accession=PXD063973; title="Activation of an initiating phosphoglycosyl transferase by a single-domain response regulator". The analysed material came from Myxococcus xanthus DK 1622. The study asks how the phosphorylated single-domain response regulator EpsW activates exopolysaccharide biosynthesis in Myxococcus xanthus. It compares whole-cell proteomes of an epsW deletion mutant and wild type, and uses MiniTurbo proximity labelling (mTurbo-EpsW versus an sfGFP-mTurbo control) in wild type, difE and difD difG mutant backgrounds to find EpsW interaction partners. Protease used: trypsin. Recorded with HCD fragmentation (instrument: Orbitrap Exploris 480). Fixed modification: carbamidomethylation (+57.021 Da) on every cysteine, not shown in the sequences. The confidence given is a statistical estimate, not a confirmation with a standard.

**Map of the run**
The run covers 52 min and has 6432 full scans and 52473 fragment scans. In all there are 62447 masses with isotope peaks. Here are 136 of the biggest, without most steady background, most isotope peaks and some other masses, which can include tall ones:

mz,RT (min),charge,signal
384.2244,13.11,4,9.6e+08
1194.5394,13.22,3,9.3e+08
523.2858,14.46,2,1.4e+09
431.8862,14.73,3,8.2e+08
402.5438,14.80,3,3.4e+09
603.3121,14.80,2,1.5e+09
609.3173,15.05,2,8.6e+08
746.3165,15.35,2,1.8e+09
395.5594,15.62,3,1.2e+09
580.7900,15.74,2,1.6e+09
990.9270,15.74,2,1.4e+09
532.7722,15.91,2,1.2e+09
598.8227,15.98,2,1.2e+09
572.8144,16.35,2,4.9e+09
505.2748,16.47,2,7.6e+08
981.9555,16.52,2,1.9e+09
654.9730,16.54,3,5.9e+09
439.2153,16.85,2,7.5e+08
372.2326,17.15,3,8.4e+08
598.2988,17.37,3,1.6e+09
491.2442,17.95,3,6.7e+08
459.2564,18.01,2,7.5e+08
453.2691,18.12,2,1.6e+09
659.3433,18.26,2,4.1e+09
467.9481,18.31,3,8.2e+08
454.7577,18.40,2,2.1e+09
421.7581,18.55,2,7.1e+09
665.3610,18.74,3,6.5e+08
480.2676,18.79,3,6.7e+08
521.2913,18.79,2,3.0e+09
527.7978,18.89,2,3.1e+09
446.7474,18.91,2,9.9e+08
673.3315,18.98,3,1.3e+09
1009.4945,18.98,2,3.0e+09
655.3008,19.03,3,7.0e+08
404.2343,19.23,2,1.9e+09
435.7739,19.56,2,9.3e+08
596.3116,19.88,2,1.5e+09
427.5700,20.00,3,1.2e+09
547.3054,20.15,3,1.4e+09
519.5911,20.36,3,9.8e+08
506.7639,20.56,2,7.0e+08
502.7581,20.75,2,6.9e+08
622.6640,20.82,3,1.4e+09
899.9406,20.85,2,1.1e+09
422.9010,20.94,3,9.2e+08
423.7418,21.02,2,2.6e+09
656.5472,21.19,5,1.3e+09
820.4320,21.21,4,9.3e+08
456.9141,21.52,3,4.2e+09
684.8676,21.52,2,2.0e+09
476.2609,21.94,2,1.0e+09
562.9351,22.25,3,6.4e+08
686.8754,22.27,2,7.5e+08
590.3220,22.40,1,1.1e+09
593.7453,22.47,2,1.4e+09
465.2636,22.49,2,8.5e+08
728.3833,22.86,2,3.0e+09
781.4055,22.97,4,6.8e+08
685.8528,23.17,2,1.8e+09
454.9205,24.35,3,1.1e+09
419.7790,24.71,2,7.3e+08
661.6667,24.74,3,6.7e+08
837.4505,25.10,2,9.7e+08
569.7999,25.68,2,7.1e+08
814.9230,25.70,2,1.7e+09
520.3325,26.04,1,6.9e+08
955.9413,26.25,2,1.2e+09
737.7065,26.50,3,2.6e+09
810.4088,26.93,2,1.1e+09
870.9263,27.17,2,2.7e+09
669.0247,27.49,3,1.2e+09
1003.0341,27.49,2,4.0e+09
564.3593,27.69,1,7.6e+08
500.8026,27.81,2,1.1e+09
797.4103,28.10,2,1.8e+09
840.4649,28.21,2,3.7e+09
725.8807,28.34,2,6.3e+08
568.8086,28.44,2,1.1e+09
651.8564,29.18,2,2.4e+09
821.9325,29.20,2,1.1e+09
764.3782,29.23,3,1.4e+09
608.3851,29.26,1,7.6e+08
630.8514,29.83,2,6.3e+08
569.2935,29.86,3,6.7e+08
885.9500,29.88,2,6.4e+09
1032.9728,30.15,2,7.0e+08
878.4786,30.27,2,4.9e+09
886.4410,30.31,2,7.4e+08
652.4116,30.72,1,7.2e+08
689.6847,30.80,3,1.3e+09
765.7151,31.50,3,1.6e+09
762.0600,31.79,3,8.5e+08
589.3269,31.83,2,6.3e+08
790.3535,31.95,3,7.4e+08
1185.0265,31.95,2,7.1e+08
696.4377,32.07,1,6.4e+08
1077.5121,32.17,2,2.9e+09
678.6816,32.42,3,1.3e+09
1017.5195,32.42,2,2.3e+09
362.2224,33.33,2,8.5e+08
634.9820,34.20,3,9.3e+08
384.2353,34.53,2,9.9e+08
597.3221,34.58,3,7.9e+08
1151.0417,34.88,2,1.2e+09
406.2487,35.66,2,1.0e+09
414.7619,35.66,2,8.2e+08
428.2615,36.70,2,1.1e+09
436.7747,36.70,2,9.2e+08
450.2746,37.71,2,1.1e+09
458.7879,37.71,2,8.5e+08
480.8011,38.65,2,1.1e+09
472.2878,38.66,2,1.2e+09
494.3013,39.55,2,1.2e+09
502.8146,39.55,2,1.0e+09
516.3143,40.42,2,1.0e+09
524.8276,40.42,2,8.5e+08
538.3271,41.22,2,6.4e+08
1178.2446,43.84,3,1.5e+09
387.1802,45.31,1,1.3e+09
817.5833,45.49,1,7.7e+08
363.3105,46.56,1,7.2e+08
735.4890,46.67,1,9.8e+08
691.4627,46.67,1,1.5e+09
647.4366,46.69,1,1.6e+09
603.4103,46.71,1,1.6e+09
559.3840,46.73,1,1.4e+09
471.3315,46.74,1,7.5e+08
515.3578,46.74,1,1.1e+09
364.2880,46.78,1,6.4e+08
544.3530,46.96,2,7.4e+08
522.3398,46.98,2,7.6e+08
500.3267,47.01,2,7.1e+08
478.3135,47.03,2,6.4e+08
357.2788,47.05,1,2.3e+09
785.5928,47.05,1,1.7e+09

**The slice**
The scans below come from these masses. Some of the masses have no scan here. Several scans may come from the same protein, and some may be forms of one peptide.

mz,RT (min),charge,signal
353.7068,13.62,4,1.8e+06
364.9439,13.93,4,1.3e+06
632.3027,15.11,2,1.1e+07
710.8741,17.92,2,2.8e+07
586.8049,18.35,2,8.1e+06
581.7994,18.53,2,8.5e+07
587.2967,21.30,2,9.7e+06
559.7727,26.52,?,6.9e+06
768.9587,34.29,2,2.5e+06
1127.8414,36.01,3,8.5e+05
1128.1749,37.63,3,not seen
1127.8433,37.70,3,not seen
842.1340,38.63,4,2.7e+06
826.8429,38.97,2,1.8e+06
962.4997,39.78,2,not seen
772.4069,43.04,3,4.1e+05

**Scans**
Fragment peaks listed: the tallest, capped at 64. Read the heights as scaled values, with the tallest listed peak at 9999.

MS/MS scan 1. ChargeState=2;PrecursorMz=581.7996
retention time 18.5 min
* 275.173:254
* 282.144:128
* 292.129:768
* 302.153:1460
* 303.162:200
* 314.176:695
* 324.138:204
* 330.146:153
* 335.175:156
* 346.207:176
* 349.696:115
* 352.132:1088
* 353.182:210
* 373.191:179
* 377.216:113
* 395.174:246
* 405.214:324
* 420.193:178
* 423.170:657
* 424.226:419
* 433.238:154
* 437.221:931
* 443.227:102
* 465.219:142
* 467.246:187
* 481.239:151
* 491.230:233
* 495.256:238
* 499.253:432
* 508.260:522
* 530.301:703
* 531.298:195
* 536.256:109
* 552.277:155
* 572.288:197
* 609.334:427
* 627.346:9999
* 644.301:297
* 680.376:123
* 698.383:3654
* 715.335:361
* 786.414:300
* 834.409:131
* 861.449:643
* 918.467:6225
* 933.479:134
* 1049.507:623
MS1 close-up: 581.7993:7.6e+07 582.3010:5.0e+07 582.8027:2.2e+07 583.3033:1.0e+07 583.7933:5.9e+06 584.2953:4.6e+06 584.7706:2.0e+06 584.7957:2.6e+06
Best hit: LMGYAPPSAAGK
How sure: secure
Peak labels:
| m/z | ion |
|---|---|
| 275.173 | y3 |
| 346.207 | y4 |
| 433.238 | y5 |
| 530.301 | y6 |
| 627.346 | y7 |
| 314.176 | y7^2 |
| 698.383 | y8 |
| 349.696 | y8^2 |
| 861.449 | y9 |
| 918.467 | y10 |
| 1049.507 | y11 |
| 302.153 | b3 |
| 465.219 | b4 |
| 536.256 | b5 |
| 609.334 | y7-H2O |
| 680.376 | y8-H2O |
| 437.221 | a4 |
| 508.260 | a5 |
| 282.144 | internal-PPS |
| 292.129 | internal-GYA |
| 352.132 | internal-MGY |
| 353.182 | internal-APPS |
| 423.170 | internal-MGYA |
| 481.239 | internal-PPSAAG |

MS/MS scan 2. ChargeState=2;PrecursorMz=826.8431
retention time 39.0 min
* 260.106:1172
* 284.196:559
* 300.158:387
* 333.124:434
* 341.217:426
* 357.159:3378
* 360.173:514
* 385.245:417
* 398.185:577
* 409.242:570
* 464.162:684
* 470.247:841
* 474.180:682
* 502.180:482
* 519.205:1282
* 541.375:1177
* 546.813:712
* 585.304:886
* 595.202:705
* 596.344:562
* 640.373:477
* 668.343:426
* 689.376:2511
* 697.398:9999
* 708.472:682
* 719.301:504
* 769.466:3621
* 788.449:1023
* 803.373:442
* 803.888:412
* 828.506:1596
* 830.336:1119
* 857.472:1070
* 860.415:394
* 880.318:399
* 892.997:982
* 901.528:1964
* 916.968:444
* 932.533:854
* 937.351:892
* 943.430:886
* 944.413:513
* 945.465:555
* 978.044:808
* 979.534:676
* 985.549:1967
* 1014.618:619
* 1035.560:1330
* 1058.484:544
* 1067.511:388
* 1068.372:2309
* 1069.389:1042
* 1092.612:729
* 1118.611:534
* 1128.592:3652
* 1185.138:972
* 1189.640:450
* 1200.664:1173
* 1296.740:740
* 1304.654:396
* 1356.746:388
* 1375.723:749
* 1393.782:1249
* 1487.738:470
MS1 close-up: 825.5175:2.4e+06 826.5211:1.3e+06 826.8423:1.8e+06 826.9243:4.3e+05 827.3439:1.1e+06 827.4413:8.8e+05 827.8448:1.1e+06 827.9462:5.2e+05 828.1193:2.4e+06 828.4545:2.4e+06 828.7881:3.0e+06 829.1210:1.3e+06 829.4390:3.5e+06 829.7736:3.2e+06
Best hit: MMSGGMPGMGMPMQLP
How sure: favoured
Peak labels:
| m/z | ion |
|---|---|
| 585.304 | y5 |
| 1058.484 | y10 |
| 464.162 | b5 |
| 595.202 | b6 |
| 880.318 | b9 |
| 937.351 | b10 |
| 1068.372 | b11 |
| 944.413 | y9-NH3 |

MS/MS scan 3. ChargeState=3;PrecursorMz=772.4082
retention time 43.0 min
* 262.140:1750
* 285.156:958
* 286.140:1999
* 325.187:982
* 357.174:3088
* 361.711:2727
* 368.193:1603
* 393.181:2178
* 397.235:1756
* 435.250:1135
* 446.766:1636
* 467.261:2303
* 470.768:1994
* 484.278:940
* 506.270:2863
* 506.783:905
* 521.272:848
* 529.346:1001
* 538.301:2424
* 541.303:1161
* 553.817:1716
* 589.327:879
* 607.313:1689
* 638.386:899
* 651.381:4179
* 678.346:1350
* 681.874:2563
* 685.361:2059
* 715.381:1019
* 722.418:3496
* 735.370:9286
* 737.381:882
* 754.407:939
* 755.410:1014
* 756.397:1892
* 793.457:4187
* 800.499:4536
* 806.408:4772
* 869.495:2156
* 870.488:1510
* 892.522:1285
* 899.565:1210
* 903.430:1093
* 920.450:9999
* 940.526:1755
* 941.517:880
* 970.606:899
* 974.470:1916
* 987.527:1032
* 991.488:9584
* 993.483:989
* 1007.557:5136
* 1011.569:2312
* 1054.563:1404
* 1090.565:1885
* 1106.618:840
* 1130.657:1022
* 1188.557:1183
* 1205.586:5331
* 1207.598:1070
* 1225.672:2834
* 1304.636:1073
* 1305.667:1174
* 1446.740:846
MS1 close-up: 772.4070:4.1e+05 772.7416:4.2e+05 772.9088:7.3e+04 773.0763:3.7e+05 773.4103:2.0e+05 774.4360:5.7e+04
Best hit: FAPGVNVAIAAVDVANAGATLMDK
How sure: secure
Peak labels:
| m/z | ion |
|---|---|
| 262.140 | y2 |
| 393.181 | y3 |
| 506.270 | y4 |
| 607.313 | y5 |
| 678.346 | y6 |
| 735.370 | y7 |
| 368.193 | y7^2 |
| 806.408 | y8 |
| 920.450 | y9 |
| 991.488 | y10 |
| 1090.565 | y11 |
| 1205.586 | y12 |
| 1304.636 | y13 |
| 1446.740 | y15 |
| 685.361 | b7 |
| 756.397 | b8 |
| 869.495 | b9 |
| 940.526 | b10 |
| 1011.569 | b11 |
| 1225.672 | b13 |
| 903.430 | y9-NH3 |
| 974.470 | y10-NH3 |
| 1188.557 | y12-NH3 |
| 285.156 | internal-NVA |
| 286.140 | internal-AVD |
| 325.187 | internal-APGV |
| 467.261 | internal-PGVNV |
| 538.301 | internal-PGVNVA |

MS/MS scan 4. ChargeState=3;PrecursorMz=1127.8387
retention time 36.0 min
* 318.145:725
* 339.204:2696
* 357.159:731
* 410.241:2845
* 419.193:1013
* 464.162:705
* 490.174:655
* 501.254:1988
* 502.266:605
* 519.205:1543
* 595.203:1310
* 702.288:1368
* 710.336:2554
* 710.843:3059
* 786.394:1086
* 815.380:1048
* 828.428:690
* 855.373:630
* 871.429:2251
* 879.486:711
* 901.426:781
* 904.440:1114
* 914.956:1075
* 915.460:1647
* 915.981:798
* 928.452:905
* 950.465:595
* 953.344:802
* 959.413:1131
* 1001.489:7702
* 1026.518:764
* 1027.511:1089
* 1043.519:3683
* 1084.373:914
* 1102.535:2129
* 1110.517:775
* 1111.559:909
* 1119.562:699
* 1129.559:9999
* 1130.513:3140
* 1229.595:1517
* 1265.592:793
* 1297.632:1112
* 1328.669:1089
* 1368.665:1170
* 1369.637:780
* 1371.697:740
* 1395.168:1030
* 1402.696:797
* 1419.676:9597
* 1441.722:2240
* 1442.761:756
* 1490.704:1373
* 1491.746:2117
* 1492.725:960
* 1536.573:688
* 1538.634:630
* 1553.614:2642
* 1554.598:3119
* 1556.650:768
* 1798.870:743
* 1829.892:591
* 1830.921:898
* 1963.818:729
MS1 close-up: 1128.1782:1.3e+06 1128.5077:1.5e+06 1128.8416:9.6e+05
Best hit: MMSGGMPGM(+15.99)GMPMQLPQIAPGYTPPMGQAAMAK
How sure: favoured
Other possibilities: MMSGGMPGMGM(+15.99)PMQLPQIAPGYTPPMGQAAMAK (outside chance)
Peak labels (best match):
| m/z | ion |
|---|---|
| 904.440 | y9 |
| 1001.489 | y10 |
| 501.254 | y10^2 |
| 1102.535 | y11 |
| 1265.592 | y12 |
| 1419.676 | y14 |
| 710.336 | y14^2 |
| 1490.704 | y15 |
| 914.956 | y18^2 |
| 464.162 | b5 |
| 595.203 | b6 |
| 953.344 | b10 |
| 1084.373 | b11 |
| 1553.614 | b15 |
| 1026.518 | y20-H2O^2 |
| 1536.573 | b15-NH3 |
| 318.145 | internal-PGY |
| 339.204 | internal-QLP |
| 357.159 | internal-PMQ |
| 410.241 | internal-PQIA |
| 419.193 | internal-PGYT |
| 710.843 | y14^2 M+1 |
| 915.460 | y18^2 M+1 |

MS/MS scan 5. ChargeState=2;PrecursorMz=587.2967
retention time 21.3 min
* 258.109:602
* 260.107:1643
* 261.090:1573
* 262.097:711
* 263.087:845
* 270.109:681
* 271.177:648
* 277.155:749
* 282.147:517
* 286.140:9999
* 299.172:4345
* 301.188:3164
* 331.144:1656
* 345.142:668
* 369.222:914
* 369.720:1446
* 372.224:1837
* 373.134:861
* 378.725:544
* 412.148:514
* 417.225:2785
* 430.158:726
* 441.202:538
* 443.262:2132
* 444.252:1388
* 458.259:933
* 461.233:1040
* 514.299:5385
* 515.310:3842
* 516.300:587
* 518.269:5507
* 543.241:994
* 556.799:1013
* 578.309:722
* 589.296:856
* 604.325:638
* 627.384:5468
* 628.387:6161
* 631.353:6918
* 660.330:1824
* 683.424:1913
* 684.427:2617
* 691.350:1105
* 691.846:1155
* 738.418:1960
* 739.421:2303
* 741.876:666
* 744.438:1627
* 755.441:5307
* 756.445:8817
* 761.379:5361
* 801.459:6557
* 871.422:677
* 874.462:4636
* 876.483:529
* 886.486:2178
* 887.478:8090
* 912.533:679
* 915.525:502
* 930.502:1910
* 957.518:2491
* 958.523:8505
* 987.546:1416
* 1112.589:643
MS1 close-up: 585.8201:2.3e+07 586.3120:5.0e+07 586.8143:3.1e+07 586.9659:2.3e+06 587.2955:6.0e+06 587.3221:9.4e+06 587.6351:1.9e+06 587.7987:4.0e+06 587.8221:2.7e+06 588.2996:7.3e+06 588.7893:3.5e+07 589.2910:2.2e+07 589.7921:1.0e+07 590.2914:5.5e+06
Best hit: N(+0.98)GAEGLLTGANR
How sure: probable
Peak labels:
| m/z | ion |
|---|---|
| 417.225 | y4 |
| 518.269 | y5 |
| 631.353 | y6 |
| 744.438 | y7 |
| 801.459 | y8 |
| 930.502 | y9 |
| 373.134 | b4 |
| 430.158 | b5 |
| 543.241 | b6 |
| 412.148 | b5-H2O |
| 345.142 | a4 |

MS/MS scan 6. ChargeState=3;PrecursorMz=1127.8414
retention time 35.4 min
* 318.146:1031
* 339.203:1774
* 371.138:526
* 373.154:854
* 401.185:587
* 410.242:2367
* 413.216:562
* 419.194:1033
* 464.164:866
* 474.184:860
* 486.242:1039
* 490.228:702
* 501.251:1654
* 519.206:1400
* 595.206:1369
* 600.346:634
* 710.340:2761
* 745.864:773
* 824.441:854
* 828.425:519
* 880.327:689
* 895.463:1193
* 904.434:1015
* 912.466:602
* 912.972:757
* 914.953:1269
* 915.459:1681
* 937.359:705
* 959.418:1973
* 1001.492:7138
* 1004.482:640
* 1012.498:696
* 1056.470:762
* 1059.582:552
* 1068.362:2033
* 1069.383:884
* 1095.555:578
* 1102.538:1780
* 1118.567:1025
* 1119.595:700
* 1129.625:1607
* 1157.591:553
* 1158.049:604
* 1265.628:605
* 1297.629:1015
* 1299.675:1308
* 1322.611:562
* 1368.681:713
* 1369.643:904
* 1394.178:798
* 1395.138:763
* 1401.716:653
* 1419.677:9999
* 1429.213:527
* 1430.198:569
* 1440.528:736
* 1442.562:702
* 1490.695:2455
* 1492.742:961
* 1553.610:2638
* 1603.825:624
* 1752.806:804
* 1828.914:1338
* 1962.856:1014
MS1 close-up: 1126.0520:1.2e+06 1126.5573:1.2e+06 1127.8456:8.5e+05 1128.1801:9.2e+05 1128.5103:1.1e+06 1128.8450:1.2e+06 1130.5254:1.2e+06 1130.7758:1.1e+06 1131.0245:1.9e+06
Best hit: MMSGGMPGMGMPM(+15.99)QLPQIAPGYTPPMGQAAMAK
How sure: uncertain
Other possibilities: MMSGGMPGMGM(+15.99)PMQLPQIAPGYTPPMGQAAMAK (outside chance); MMSGGMPGM(+15.99)GMPMQLPQIAPGYTPPMGQAAMAK (outside chance)
Peak labels (best match):
| m/z | ion |
|---|---|
| 904.434 | y9 |
| 1001.492 | y10 |
| 501.251 | y10^2 |
| 1102.538 | y11 |
| 1322.611 | y13 |
| 1419.677 | y14 |
| 710.340 | y14^2 |
| 1490.695 | y15 |
| 745.864 | y15^2 |
| 1603.825 | y16 |
| 1828.914 | y18 |
| 914.953 | y18^2 |
| 1157.591 | y22^2 |
| 1394.178 | y27^2 |
| 464.164 | b5 |
| 595.206 | b6 |
| 880.327 | b9 |
| 1068.362 | b11 |
| 1440.528 | b14 |
| 1553.610 | b15 |
| 1962.856 | b19 |
| 318.146 | internal-PGY |
| 339.203 | internal-QLP |
| 373.154 | internal-PM(+15.99)Q |
| 410.242 | internal-PQIA |
| 419.194 | internal-PGYT |
| 474.184 | internal-PGMGM |
| 486.242 | internal-PM(+15.99)QL |
| 915.459 | y18^2 M+1 |

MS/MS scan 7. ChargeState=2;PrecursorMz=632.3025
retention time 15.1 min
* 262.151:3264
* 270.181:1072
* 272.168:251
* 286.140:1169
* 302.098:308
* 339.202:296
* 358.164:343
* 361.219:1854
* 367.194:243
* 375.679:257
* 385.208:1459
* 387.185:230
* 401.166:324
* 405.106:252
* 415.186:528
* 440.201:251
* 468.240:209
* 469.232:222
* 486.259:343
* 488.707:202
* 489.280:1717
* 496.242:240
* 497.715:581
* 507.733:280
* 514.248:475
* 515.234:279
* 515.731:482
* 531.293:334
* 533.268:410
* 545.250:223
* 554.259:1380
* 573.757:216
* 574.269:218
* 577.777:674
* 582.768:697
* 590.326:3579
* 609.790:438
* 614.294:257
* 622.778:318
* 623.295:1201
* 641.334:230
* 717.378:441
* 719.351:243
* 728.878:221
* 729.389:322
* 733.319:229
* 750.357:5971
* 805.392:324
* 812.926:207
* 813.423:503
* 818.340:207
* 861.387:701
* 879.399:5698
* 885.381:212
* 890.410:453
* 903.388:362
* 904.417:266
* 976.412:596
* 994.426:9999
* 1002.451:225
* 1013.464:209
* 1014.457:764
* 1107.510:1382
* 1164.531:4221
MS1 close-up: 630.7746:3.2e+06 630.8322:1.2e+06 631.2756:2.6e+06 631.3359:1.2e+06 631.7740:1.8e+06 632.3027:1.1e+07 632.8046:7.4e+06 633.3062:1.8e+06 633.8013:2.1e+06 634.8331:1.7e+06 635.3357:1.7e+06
Best hit: VGLDECTQVSR
How sure: secure
Peak labels:
| m/z | ion |
|---|---|
| 262.151 | y2 |
| 361.219 | y3 |
| 489.280 | y4 |
| 590.326 | y5 |
| 750.357 | y6 |
| 375.679 | y6^2 |
| 879.399 | y7 |
| 440.201 | y7^2 |
| 994.426 | y8 |
| 497.715 | y8^2 |
| 1107.510 | y9 |
| 554.259 | y9^2 |
| 1164.531 | y10 |
| 582.768 | y10^2 |
| 270.181 | b3 |
| 385.208 | b4 |
| 514.248 | b5 |
| 903.388 | b8 |
| 1002.451 | b9 |
| 861.387 | y7-H2O |
| 976.412 | y8-H2O |
| 488.707 | y8-H2O^2 |
| 545.250 | y9-H2O^2 |
| 367.194 | b4-H2O |
| 496.242 | b5-H2O |
| 885.381 | b8-H2O |
| 486.259 | a5 |
| 623.295 | precursor-H2O^2 |
| 286.140 | internal-GLD |
| 358.164 | internal-LDE |
| 405.106 | internal-DEC |
| 415.186 | internal-GLDE |
Looks chimeric with: DADAGNWSAAER (2+), giving b3 302.098, y5 533.268, y6 719.351, y8 890.410

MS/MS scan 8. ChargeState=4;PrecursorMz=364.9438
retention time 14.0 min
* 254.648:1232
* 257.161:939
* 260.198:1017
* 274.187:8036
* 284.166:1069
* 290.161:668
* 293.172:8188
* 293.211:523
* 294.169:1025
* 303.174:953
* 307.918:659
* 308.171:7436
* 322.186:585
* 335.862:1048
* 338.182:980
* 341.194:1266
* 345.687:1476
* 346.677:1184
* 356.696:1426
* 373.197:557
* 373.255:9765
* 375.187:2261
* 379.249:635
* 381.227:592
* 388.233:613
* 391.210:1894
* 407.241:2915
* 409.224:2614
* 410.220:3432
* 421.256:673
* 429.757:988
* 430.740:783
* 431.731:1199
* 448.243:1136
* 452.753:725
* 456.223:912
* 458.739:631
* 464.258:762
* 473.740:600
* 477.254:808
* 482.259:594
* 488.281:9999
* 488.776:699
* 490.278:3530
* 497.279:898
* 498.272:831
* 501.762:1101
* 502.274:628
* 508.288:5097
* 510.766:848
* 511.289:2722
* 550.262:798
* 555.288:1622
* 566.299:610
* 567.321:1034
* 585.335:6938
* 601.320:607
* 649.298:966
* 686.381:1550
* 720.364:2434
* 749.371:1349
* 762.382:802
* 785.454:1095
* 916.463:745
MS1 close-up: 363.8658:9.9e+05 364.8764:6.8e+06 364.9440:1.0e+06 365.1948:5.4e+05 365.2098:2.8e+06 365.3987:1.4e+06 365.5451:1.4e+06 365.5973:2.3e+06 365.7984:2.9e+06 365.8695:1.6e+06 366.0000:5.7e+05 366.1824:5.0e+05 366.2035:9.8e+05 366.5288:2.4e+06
Best hit: none found
Seems to contain ions of: VAHVTPDVVR (3+), giving y2 274.187, b3 308.171, y3 373.255, b4 407.241, y4 488.281, b5 508.288, y5 585.335, y6 686.381, b7 720.364, y7 785.454

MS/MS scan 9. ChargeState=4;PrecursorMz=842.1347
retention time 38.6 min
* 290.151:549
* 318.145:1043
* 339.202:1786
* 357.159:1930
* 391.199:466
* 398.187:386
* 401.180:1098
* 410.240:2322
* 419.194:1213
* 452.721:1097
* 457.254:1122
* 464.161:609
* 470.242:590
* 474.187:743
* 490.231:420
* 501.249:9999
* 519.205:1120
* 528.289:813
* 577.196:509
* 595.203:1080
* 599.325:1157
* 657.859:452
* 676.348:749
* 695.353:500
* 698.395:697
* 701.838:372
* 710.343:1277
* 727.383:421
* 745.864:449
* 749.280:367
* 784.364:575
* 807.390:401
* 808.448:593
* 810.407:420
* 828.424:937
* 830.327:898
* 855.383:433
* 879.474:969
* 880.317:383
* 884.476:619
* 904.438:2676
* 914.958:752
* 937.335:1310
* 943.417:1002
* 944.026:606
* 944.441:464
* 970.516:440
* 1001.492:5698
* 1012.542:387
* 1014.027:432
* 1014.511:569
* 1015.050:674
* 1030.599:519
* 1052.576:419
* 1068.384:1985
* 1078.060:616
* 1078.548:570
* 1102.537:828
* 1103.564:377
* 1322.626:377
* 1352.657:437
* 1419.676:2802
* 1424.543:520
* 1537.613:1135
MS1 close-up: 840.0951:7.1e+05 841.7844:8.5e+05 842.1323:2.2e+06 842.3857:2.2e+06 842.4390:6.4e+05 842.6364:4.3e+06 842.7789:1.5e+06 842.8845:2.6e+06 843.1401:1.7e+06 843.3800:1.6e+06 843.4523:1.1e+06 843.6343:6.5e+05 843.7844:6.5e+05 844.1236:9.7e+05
Best hit: MMSGGMPGMGMPMQLPQIAPGYTPPMGQAAMAK
How sure: secure
Peak labels:
| m/z | ion |
|---|---|
| 676.348 | y7 |
| 807.390 | y8 |
| 904.438 | y9 |
| 452.721 | y9^2 |
| 1001.492 | y10 |
| 501.249 | y10^2 |
| 1102.537 | y11 |
| 1322.626 | y13 |
| 1419.676 | y14 |
| 710.343 | y14^2 |
| 745.864 | y15^2 |
| 914.958 | y18^2 |
| 464.161 | b5 |
| 595.203 | b6 |
| 749.280 | b8 |
| 880.317 | b9 |
| 937.335 | b10 |
| 1068.384 | b11 |
| 1424.543 | b14 |
| 1537.613 | b15 |
| 701.838 | y14-NH3^2 |
| 577.196 | b6-H2O |
| 318.145 | internal-PGY |
| 339.202 | internal-QLP |
| 357.159 | internal-PMQ |
| 410.240 | internal-PQIA |
| 419.194 | internal-PGYT |
| 470.242 | internal-PMQL |
| 474.187 | internal-PGMGM |
| 695.353 | internal-PMQLPQ |

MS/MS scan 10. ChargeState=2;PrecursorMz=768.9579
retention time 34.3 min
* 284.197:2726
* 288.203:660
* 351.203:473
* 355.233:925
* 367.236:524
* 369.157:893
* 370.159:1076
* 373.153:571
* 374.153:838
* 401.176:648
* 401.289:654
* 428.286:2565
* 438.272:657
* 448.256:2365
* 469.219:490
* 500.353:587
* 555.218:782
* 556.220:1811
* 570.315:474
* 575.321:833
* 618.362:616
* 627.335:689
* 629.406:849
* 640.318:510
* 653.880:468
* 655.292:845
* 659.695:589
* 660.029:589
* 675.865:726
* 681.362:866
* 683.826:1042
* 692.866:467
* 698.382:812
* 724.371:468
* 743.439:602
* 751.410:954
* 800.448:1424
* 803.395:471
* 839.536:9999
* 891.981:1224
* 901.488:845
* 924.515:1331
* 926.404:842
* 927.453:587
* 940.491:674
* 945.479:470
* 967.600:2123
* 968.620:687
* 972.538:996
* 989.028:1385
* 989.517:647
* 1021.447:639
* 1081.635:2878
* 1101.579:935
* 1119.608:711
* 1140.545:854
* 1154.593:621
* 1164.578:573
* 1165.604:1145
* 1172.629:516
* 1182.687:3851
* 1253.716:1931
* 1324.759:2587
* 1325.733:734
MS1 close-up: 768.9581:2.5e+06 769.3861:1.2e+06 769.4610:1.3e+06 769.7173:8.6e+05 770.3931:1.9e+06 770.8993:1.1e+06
Best hit: VLAATNQPLEVLLR
How sure: secure
Peak labels:
| m/z | ion |
|---|---|
| 288.203 | y2 |
| 401.289 | y3 |
| 500.353 | y4 |
| 629.406 | y5 |
| 839.536 | y7 |
| 967.600 | y8 |
| 1081.635 | y9 |
| 1182.687 | y10 |
| 1253.716 | y11 |
| 1324.759 | y12 |
| 284.197 | b3 |
| 355.233 | b4 |
| 570.315 | b6 |
| 698.382 | b7 |
| 618.362 | y11-H2O^2 |
| 653.880 | y12-H2O^2 |
| 438.272 | b5-H2O |
| 681.362 | b7-NH3 |
| 1119.608 | b11-NH3 |

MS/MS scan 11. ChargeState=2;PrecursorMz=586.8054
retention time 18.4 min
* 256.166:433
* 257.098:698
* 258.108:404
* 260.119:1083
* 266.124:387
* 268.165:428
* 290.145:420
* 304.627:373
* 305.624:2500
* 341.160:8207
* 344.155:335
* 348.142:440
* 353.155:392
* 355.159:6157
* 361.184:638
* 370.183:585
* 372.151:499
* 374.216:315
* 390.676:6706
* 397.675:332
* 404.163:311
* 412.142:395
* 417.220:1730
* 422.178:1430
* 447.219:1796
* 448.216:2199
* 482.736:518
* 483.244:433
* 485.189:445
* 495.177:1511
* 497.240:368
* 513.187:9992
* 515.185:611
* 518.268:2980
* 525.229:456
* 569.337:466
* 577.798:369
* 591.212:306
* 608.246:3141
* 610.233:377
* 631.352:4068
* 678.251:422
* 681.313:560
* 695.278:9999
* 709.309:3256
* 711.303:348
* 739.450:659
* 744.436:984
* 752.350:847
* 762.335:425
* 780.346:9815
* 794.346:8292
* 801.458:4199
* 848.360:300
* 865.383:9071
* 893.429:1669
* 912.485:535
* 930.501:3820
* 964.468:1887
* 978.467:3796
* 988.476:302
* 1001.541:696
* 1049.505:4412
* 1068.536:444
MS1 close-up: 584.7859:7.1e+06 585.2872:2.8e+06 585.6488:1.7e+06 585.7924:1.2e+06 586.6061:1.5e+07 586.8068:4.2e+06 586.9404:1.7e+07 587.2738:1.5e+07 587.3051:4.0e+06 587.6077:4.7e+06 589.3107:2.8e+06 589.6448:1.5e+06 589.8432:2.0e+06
Relative to scan 5, the neutral mass is about 0.98 Da lighter. The peaks in common include that scan's y4, y5, y6, y7, y8 and y9. Shifted by that mass: scan 5's b4 to 372.151.
Best hit: NGAEGLLTGANR
How sure: secure
Peak labels:
| m/z | ion |
|---|---|
| 417.220 | y4 |
| 518.268 | y5 |
| 631.352 | y6 |
| 744.436 | y7 |
| 801.458 | y8 |
| 930.501 | y9 |
| 1001.541 | y10 |
| 372.151 | b4 |
| 912.485 | y9-H2O |
| 412.142 | b5-NH3 |
| 525.229 | b6-NH3 |
| 344.155 | a4 |
| 577.798 | precursor-H2O^2 |
Looks chimeric with: HGASCPVAIAVSCSADR (3+), giving b3 266.124, y2 290.145, b4 353.155, y3 361.184, y4 448.216, b5 513.187, y5 608.246, y6 695.278, b7 709.309, b8 780.346, y7 794.346, y8 865.383, b9 893.429, b10 964.468, y9 978.467, y10 1049.505

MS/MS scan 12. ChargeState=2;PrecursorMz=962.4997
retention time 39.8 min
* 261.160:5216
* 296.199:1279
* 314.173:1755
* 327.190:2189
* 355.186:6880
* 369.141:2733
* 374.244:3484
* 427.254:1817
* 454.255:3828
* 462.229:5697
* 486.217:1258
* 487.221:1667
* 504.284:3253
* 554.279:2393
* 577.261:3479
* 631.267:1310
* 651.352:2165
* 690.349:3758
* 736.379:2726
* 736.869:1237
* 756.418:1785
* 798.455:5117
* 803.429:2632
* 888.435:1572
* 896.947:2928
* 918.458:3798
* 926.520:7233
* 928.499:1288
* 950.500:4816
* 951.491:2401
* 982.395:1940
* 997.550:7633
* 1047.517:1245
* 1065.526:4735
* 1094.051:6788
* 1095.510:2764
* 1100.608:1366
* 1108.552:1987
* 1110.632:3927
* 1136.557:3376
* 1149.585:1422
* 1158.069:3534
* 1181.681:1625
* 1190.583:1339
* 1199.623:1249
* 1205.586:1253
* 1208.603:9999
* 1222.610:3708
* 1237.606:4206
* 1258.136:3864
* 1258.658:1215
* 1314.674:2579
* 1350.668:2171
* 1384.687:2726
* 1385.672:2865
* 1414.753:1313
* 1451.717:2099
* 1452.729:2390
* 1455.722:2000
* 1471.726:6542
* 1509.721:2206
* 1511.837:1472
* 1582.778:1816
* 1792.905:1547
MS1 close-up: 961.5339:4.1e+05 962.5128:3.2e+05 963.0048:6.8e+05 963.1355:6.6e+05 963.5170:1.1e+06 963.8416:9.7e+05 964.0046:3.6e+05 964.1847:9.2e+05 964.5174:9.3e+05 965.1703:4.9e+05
Best hit: not identified

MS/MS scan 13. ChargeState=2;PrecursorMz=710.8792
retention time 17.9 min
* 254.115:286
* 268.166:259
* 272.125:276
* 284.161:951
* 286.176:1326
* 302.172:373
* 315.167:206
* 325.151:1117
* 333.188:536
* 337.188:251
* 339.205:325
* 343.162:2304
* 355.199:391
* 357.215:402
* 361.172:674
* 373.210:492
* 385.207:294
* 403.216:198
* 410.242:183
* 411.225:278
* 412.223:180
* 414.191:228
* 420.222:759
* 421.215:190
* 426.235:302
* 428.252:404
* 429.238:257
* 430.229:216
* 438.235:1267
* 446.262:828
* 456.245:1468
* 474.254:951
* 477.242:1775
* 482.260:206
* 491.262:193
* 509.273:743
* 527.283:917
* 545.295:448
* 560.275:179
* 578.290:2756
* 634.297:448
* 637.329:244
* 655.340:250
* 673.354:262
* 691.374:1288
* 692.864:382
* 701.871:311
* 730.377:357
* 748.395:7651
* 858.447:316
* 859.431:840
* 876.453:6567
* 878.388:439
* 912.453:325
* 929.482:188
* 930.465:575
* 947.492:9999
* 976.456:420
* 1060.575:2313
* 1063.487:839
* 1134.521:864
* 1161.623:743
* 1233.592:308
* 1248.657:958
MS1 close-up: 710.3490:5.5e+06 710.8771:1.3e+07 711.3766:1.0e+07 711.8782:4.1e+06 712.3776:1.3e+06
Best hit: ATSTLAQGLTGSGTR
How sure: probable
Peak labels:
| m/z | ion |
|---|---|
| 333.188 | y3 |
| 420.222 | y4 |
| 477.242 | y5 |
| 578.290 | y6 |
| 691.374 | y7 |
| 748.395 | y8 |
| 876.453 | y9 |
| 947.492 | y10 |
| 1060.575 | y11 |
| 1161.623 | y12 |
| 1248.657 | y13 |
| 361.172 | b4 |
| 474.254 | b5 |
| 545.295 | b6 |
| 673.354 | b7 |
| 730.377 | b8 |
| 560.275 | y6-H2O |
| 337.188 | y7-H2O^2 |
| 858.447 | y9-H2O |
| 859.431 | y9-NH3 |
| 929.482 | y10-H2O |
| 930.465 | y10-NH3 |
| 343.162 | b4-H2O |
| 456.245 | b5-H2O |
| 527.283 | b6-H2O |
| 655.340 | b7-H2O |
| 446.262 | a5 |
| 701.871 | precursor-H2O^2 |
| 268.166 | internal-TLA-H2O |
| 284.161 | internal-STL-H2O |
| 286.176 | internal-TLA |
| 302.172 | internal-STL |
| 373.210 | internal-STLA |
| 403.216 | internal-TSTL |

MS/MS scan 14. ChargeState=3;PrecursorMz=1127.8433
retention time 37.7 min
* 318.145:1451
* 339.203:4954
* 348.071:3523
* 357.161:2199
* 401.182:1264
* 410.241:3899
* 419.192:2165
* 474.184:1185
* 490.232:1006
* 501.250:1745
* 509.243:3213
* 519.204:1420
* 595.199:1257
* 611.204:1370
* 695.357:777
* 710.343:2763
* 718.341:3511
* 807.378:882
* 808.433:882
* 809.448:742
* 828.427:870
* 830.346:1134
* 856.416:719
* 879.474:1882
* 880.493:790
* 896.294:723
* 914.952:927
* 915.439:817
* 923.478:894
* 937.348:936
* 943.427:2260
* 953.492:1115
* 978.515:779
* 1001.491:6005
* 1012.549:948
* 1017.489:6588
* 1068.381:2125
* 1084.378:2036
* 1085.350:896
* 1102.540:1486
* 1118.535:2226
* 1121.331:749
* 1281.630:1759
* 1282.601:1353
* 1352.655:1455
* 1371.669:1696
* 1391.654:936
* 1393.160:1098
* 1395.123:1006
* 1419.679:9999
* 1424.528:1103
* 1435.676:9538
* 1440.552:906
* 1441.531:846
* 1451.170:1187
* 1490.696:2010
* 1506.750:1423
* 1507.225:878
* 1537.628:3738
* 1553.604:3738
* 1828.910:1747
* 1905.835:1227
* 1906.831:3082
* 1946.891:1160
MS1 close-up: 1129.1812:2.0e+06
Best hit: MMSGGMPGMGMPM(+15.99)QLPQIAPGYTPPMGQAAMAK
How sure: outside chance
Other possibilities: MMSGGMPGMGM(+15.99)PMQLPQIAPGYTPPMGQAAMAK (outside chance); MMSGGM(+15.99)PGMGMPMQLPQIAPGYTPPMGQAAMAK (outside chance); MMSGGMPGM(+15.99)GMPMQLPQIAPGYTPPMGQAAMAK (outside chance)
Peak labels (best match):
| m/z | ion |
|---|---|
| 807.378 | y8 |
| 1001.491 | y10 |
| 501.250 | y10^2 |
| 1102.540 | y11 |
| 1419.679 | y14 |
| 710.343 | y14^2 |
| 1490.696 | y15 |
| 1828.910 | y18 |
| 914.952 | y18^2 |
| 595.199 | b6 |
| 937.348 | b10 |
| 1068.381 | b11 |
| 1440.552 | b14 |
| 1553.604 | b15 |
| 1451.170 | y28-NH3^2 |
| 318.145 | internal-PGY |
| 339.203 | internal-QLP |
| 410.241 | internal-PQIA |
| 419.192 | internal-PGYT |
| 474.184 | internal-PGMGM |

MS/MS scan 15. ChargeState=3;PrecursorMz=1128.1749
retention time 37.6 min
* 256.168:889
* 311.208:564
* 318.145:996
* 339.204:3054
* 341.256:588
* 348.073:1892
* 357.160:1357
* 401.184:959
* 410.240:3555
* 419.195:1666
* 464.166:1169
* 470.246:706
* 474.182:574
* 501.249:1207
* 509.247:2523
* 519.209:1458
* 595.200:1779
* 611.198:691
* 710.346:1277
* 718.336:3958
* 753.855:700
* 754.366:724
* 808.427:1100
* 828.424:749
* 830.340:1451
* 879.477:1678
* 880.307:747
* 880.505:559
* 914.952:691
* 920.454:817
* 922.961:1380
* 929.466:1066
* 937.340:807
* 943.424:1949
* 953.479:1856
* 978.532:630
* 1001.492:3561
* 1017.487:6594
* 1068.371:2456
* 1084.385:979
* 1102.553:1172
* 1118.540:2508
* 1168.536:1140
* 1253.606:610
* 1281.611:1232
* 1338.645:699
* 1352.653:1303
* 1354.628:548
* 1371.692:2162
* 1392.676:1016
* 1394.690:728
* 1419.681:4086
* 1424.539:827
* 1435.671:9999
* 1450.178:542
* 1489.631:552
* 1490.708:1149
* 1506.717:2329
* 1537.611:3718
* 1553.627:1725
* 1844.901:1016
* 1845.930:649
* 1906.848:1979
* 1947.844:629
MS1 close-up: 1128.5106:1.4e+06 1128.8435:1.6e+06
Best hit: MMSGGMPGMGMPMQLPQIAPGYTPPMGQAAM(+15.99)AK via the M+1 peak
How sure: uncertain
Other possibilities: MMSGGMPGMGMPMQLPQIAPGYTPPM(+15.99)GQAAMAK via the M+1 peak (outside chance)
Peak labels (best match):
| m/z | ion |
|---|---|
| 1017.487 | y10 |
| 509.247 | y10^2 |
| 1118.540 | y11 |
| 1281.611 | y12 |
| 1435.671 | y14 |
| 718.336 | y14^2 |
| 1506.717 | y15 |
| 753.855 | y15^2 |
| 1844.901 | y18 |
| 922.961 | y18^2 |
| 464.166 | b5 |
| 595.200 | b6 |
| 880.307 | b9 |
| 937.340 | b10 |
| 1068.371 | b11 |
| 1424.539 | b14 |
| 1537.611 | b15 |
| 419.195 | y4-NH3 |
| 318.145 | internal-PGY |
| 339.204 | internal-QLP |
| 357.160 | internal-PMQ |
| 410.240 | internal-PQIA |
| 470.246 | internal-PMQL |
| 474.182 | internal-PGMGM |

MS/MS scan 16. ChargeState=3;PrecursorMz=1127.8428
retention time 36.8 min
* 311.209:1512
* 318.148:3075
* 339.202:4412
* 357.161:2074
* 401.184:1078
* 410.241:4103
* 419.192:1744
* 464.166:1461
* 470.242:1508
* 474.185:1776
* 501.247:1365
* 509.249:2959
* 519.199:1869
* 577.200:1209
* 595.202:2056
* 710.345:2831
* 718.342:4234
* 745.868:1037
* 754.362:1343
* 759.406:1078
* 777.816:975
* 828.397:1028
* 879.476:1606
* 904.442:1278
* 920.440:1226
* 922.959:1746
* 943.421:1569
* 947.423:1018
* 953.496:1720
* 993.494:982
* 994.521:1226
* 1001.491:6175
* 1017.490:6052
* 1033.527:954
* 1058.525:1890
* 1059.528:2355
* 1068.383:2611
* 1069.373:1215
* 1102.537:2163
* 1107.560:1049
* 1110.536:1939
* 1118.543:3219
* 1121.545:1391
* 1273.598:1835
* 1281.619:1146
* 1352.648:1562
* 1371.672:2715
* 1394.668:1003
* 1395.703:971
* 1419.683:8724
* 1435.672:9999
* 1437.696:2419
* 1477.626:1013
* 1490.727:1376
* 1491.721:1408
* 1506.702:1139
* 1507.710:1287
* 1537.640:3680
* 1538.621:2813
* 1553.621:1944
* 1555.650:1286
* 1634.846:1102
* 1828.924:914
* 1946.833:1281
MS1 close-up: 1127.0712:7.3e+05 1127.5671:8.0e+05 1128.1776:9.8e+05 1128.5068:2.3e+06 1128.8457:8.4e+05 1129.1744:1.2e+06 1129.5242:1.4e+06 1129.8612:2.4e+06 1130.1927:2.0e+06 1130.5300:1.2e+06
Best hit: MMSGGMPGMGMPMQLPQIAPGYTPPM(+15.99)GQAAMAK
How sure: uncertain
Other possibilities: MMSGGMPGMGMPMQLPQIAPGYTPPMGQAAM(+15.99)AK (outside chance); MMSGGMPGMGMPM(+15.99)QLPQIAPGYTPPMGQAAMAK (outside chance)
Peak labels (best match):
| m/z | ion |
|---|---|
| 920.440 | y9 |
| 1017.490 | y10 |
| 509.249 | y10^2 |
| 1118.543 | y11 |
| 1281.619 | y12 |
| 1435.672 | y14 |
| 718.342 | y14^2 |
| 1506.702 | y15 |
| 922.959 | y18^2 |
| 464.166 | b5 |
| 595.202 | b6 |
| 1068.383 | b11 |
| 1537.640 | b15 |
| 1946.833 | b19 |
| 953.496 | y10-CH4SO |
| 1371.672 | y14-CH4SO |
| 1507.710 | y30-H2O^2 |
| 577.200 | b6-H2O |
| 318.148 | internal-PGY |
| 339.202 | internal-QLP |
| 357.161 | internal-PMQ |
| 410.241 | internal-PQIA |
| 419.192 | internal-PGYT |
| 470.242 | internal-PMQL |
| 474.185 | internal-PGMGM |

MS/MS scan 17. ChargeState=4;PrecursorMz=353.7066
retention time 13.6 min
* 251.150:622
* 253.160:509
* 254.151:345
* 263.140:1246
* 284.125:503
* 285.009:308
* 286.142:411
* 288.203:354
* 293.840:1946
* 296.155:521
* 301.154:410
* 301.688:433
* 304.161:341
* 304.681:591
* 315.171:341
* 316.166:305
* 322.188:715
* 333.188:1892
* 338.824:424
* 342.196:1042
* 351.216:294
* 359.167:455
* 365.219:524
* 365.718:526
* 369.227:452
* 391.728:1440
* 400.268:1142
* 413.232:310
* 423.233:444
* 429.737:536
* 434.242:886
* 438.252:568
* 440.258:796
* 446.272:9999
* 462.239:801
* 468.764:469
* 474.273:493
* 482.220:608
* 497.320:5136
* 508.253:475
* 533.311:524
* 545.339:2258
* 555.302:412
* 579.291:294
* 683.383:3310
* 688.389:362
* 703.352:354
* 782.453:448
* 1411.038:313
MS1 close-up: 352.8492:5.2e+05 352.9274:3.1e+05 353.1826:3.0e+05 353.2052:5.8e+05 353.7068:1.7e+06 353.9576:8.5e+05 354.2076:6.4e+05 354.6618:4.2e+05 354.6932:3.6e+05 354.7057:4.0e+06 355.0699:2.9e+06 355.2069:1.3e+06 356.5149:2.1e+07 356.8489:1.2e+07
Best hit: VKTFGPVGEPPRK
How sure: secure
Peak labels:
| m/z | ion |
|---|---|
| 400.268 | y3 |
| 497.320 | y4 |
| 683.383 | y6 |
| 342.196 | y6^2 |
| 782.453 | y7 |
| 391.728 | y7^2 |
| 440.258 | y8^2 |
| 293.840 | y8^3 |
| 468.764 | y9^2 |
| 438.252 | y12^3 |
| 533.311 | b5 |
| 365.219 | b7^2 |
| 555.302 | b11^2 |
| 304.681 | y5-H2O^2 |
| 333.188 | y6-H2O^2 |
| 254.151 | internal-GPV |
| 284.125 | internal-GEP |
| 286.142 | internal-VGE |
| 351.216 | internal-PPR |
| 434.242 | internal-KTFG |

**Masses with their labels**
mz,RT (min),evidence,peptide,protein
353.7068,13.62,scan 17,VKTFGPVGEPPRK,rimP
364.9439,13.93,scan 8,not assigned,-
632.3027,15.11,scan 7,VGLDECTQVSR,rimP
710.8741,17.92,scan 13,ATSTLAQGLTGSGTR,Uncharacterized protein (Q1CZ90)
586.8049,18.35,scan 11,NGAEGLLTGANR,Uncharacterized protein (Q1CZ90)
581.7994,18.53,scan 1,LMGYAPPSAAGK,ffh
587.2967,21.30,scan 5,N(+0.98)GAEGLLTGANR,Uncharacterized protein (Q1CZ90)
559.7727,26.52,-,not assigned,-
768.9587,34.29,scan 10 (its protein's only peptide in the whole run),VLAATNQPLEVLLR,nla24 (rests on one peptide)
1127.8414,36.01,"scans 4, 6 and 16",MMSGGMPGM(+15.99)GMPMQLPQIAPGYTPPMGQAAMAK (site uncertain),ffh
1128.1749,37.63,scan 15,MMSGGMPGMGMPMQLPQIAPGYTPPMGQAAM(+15.99)AK via the M+1 peak (site uncertain),ffh
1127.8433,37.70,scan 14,MMSGGMPGMGMPM(+15.99)QLPQIAPGYTPPMGQAAMAK (only a guess),"ffh, if the peptide is right"
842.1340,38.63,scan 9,MMSGGMPGMGMPMQLPQIAPGYTPPMGQAAMAK,ffh
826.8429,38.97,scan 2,MMSGGMPGMGMPMQLP (uncertain),"ffh, if the peptide is right"
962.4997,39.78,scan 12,not assigned,-
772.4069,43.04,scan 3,FAPGVNVAIAAVDVANAGATLMDK,Uncharacterized protein (Q1CZ90)

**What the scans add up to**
- Scans 1, 4, 6, 9, 15 and 16: 2 peptides of Signal recognition particle protein (ffh, Q1D2W0). These scans cover residues 477-509 and 512-523 of its 548 residues. Scans 2 and 14 may belong here too.
- Scans 3, 5, 11 and 13: 3 peptides of Uncharacterized protein (MXAN_6152, Q1CZ90). These scans cover residues 138-149, 304-318 and 355-378 of its 423 residues.
- Scans 7 and 17: 2 peptides of Ribosome maturation factor RimP (rimP, Q1DAM9). These scans cover residues 54-64 and 109-121 of its 161 residues.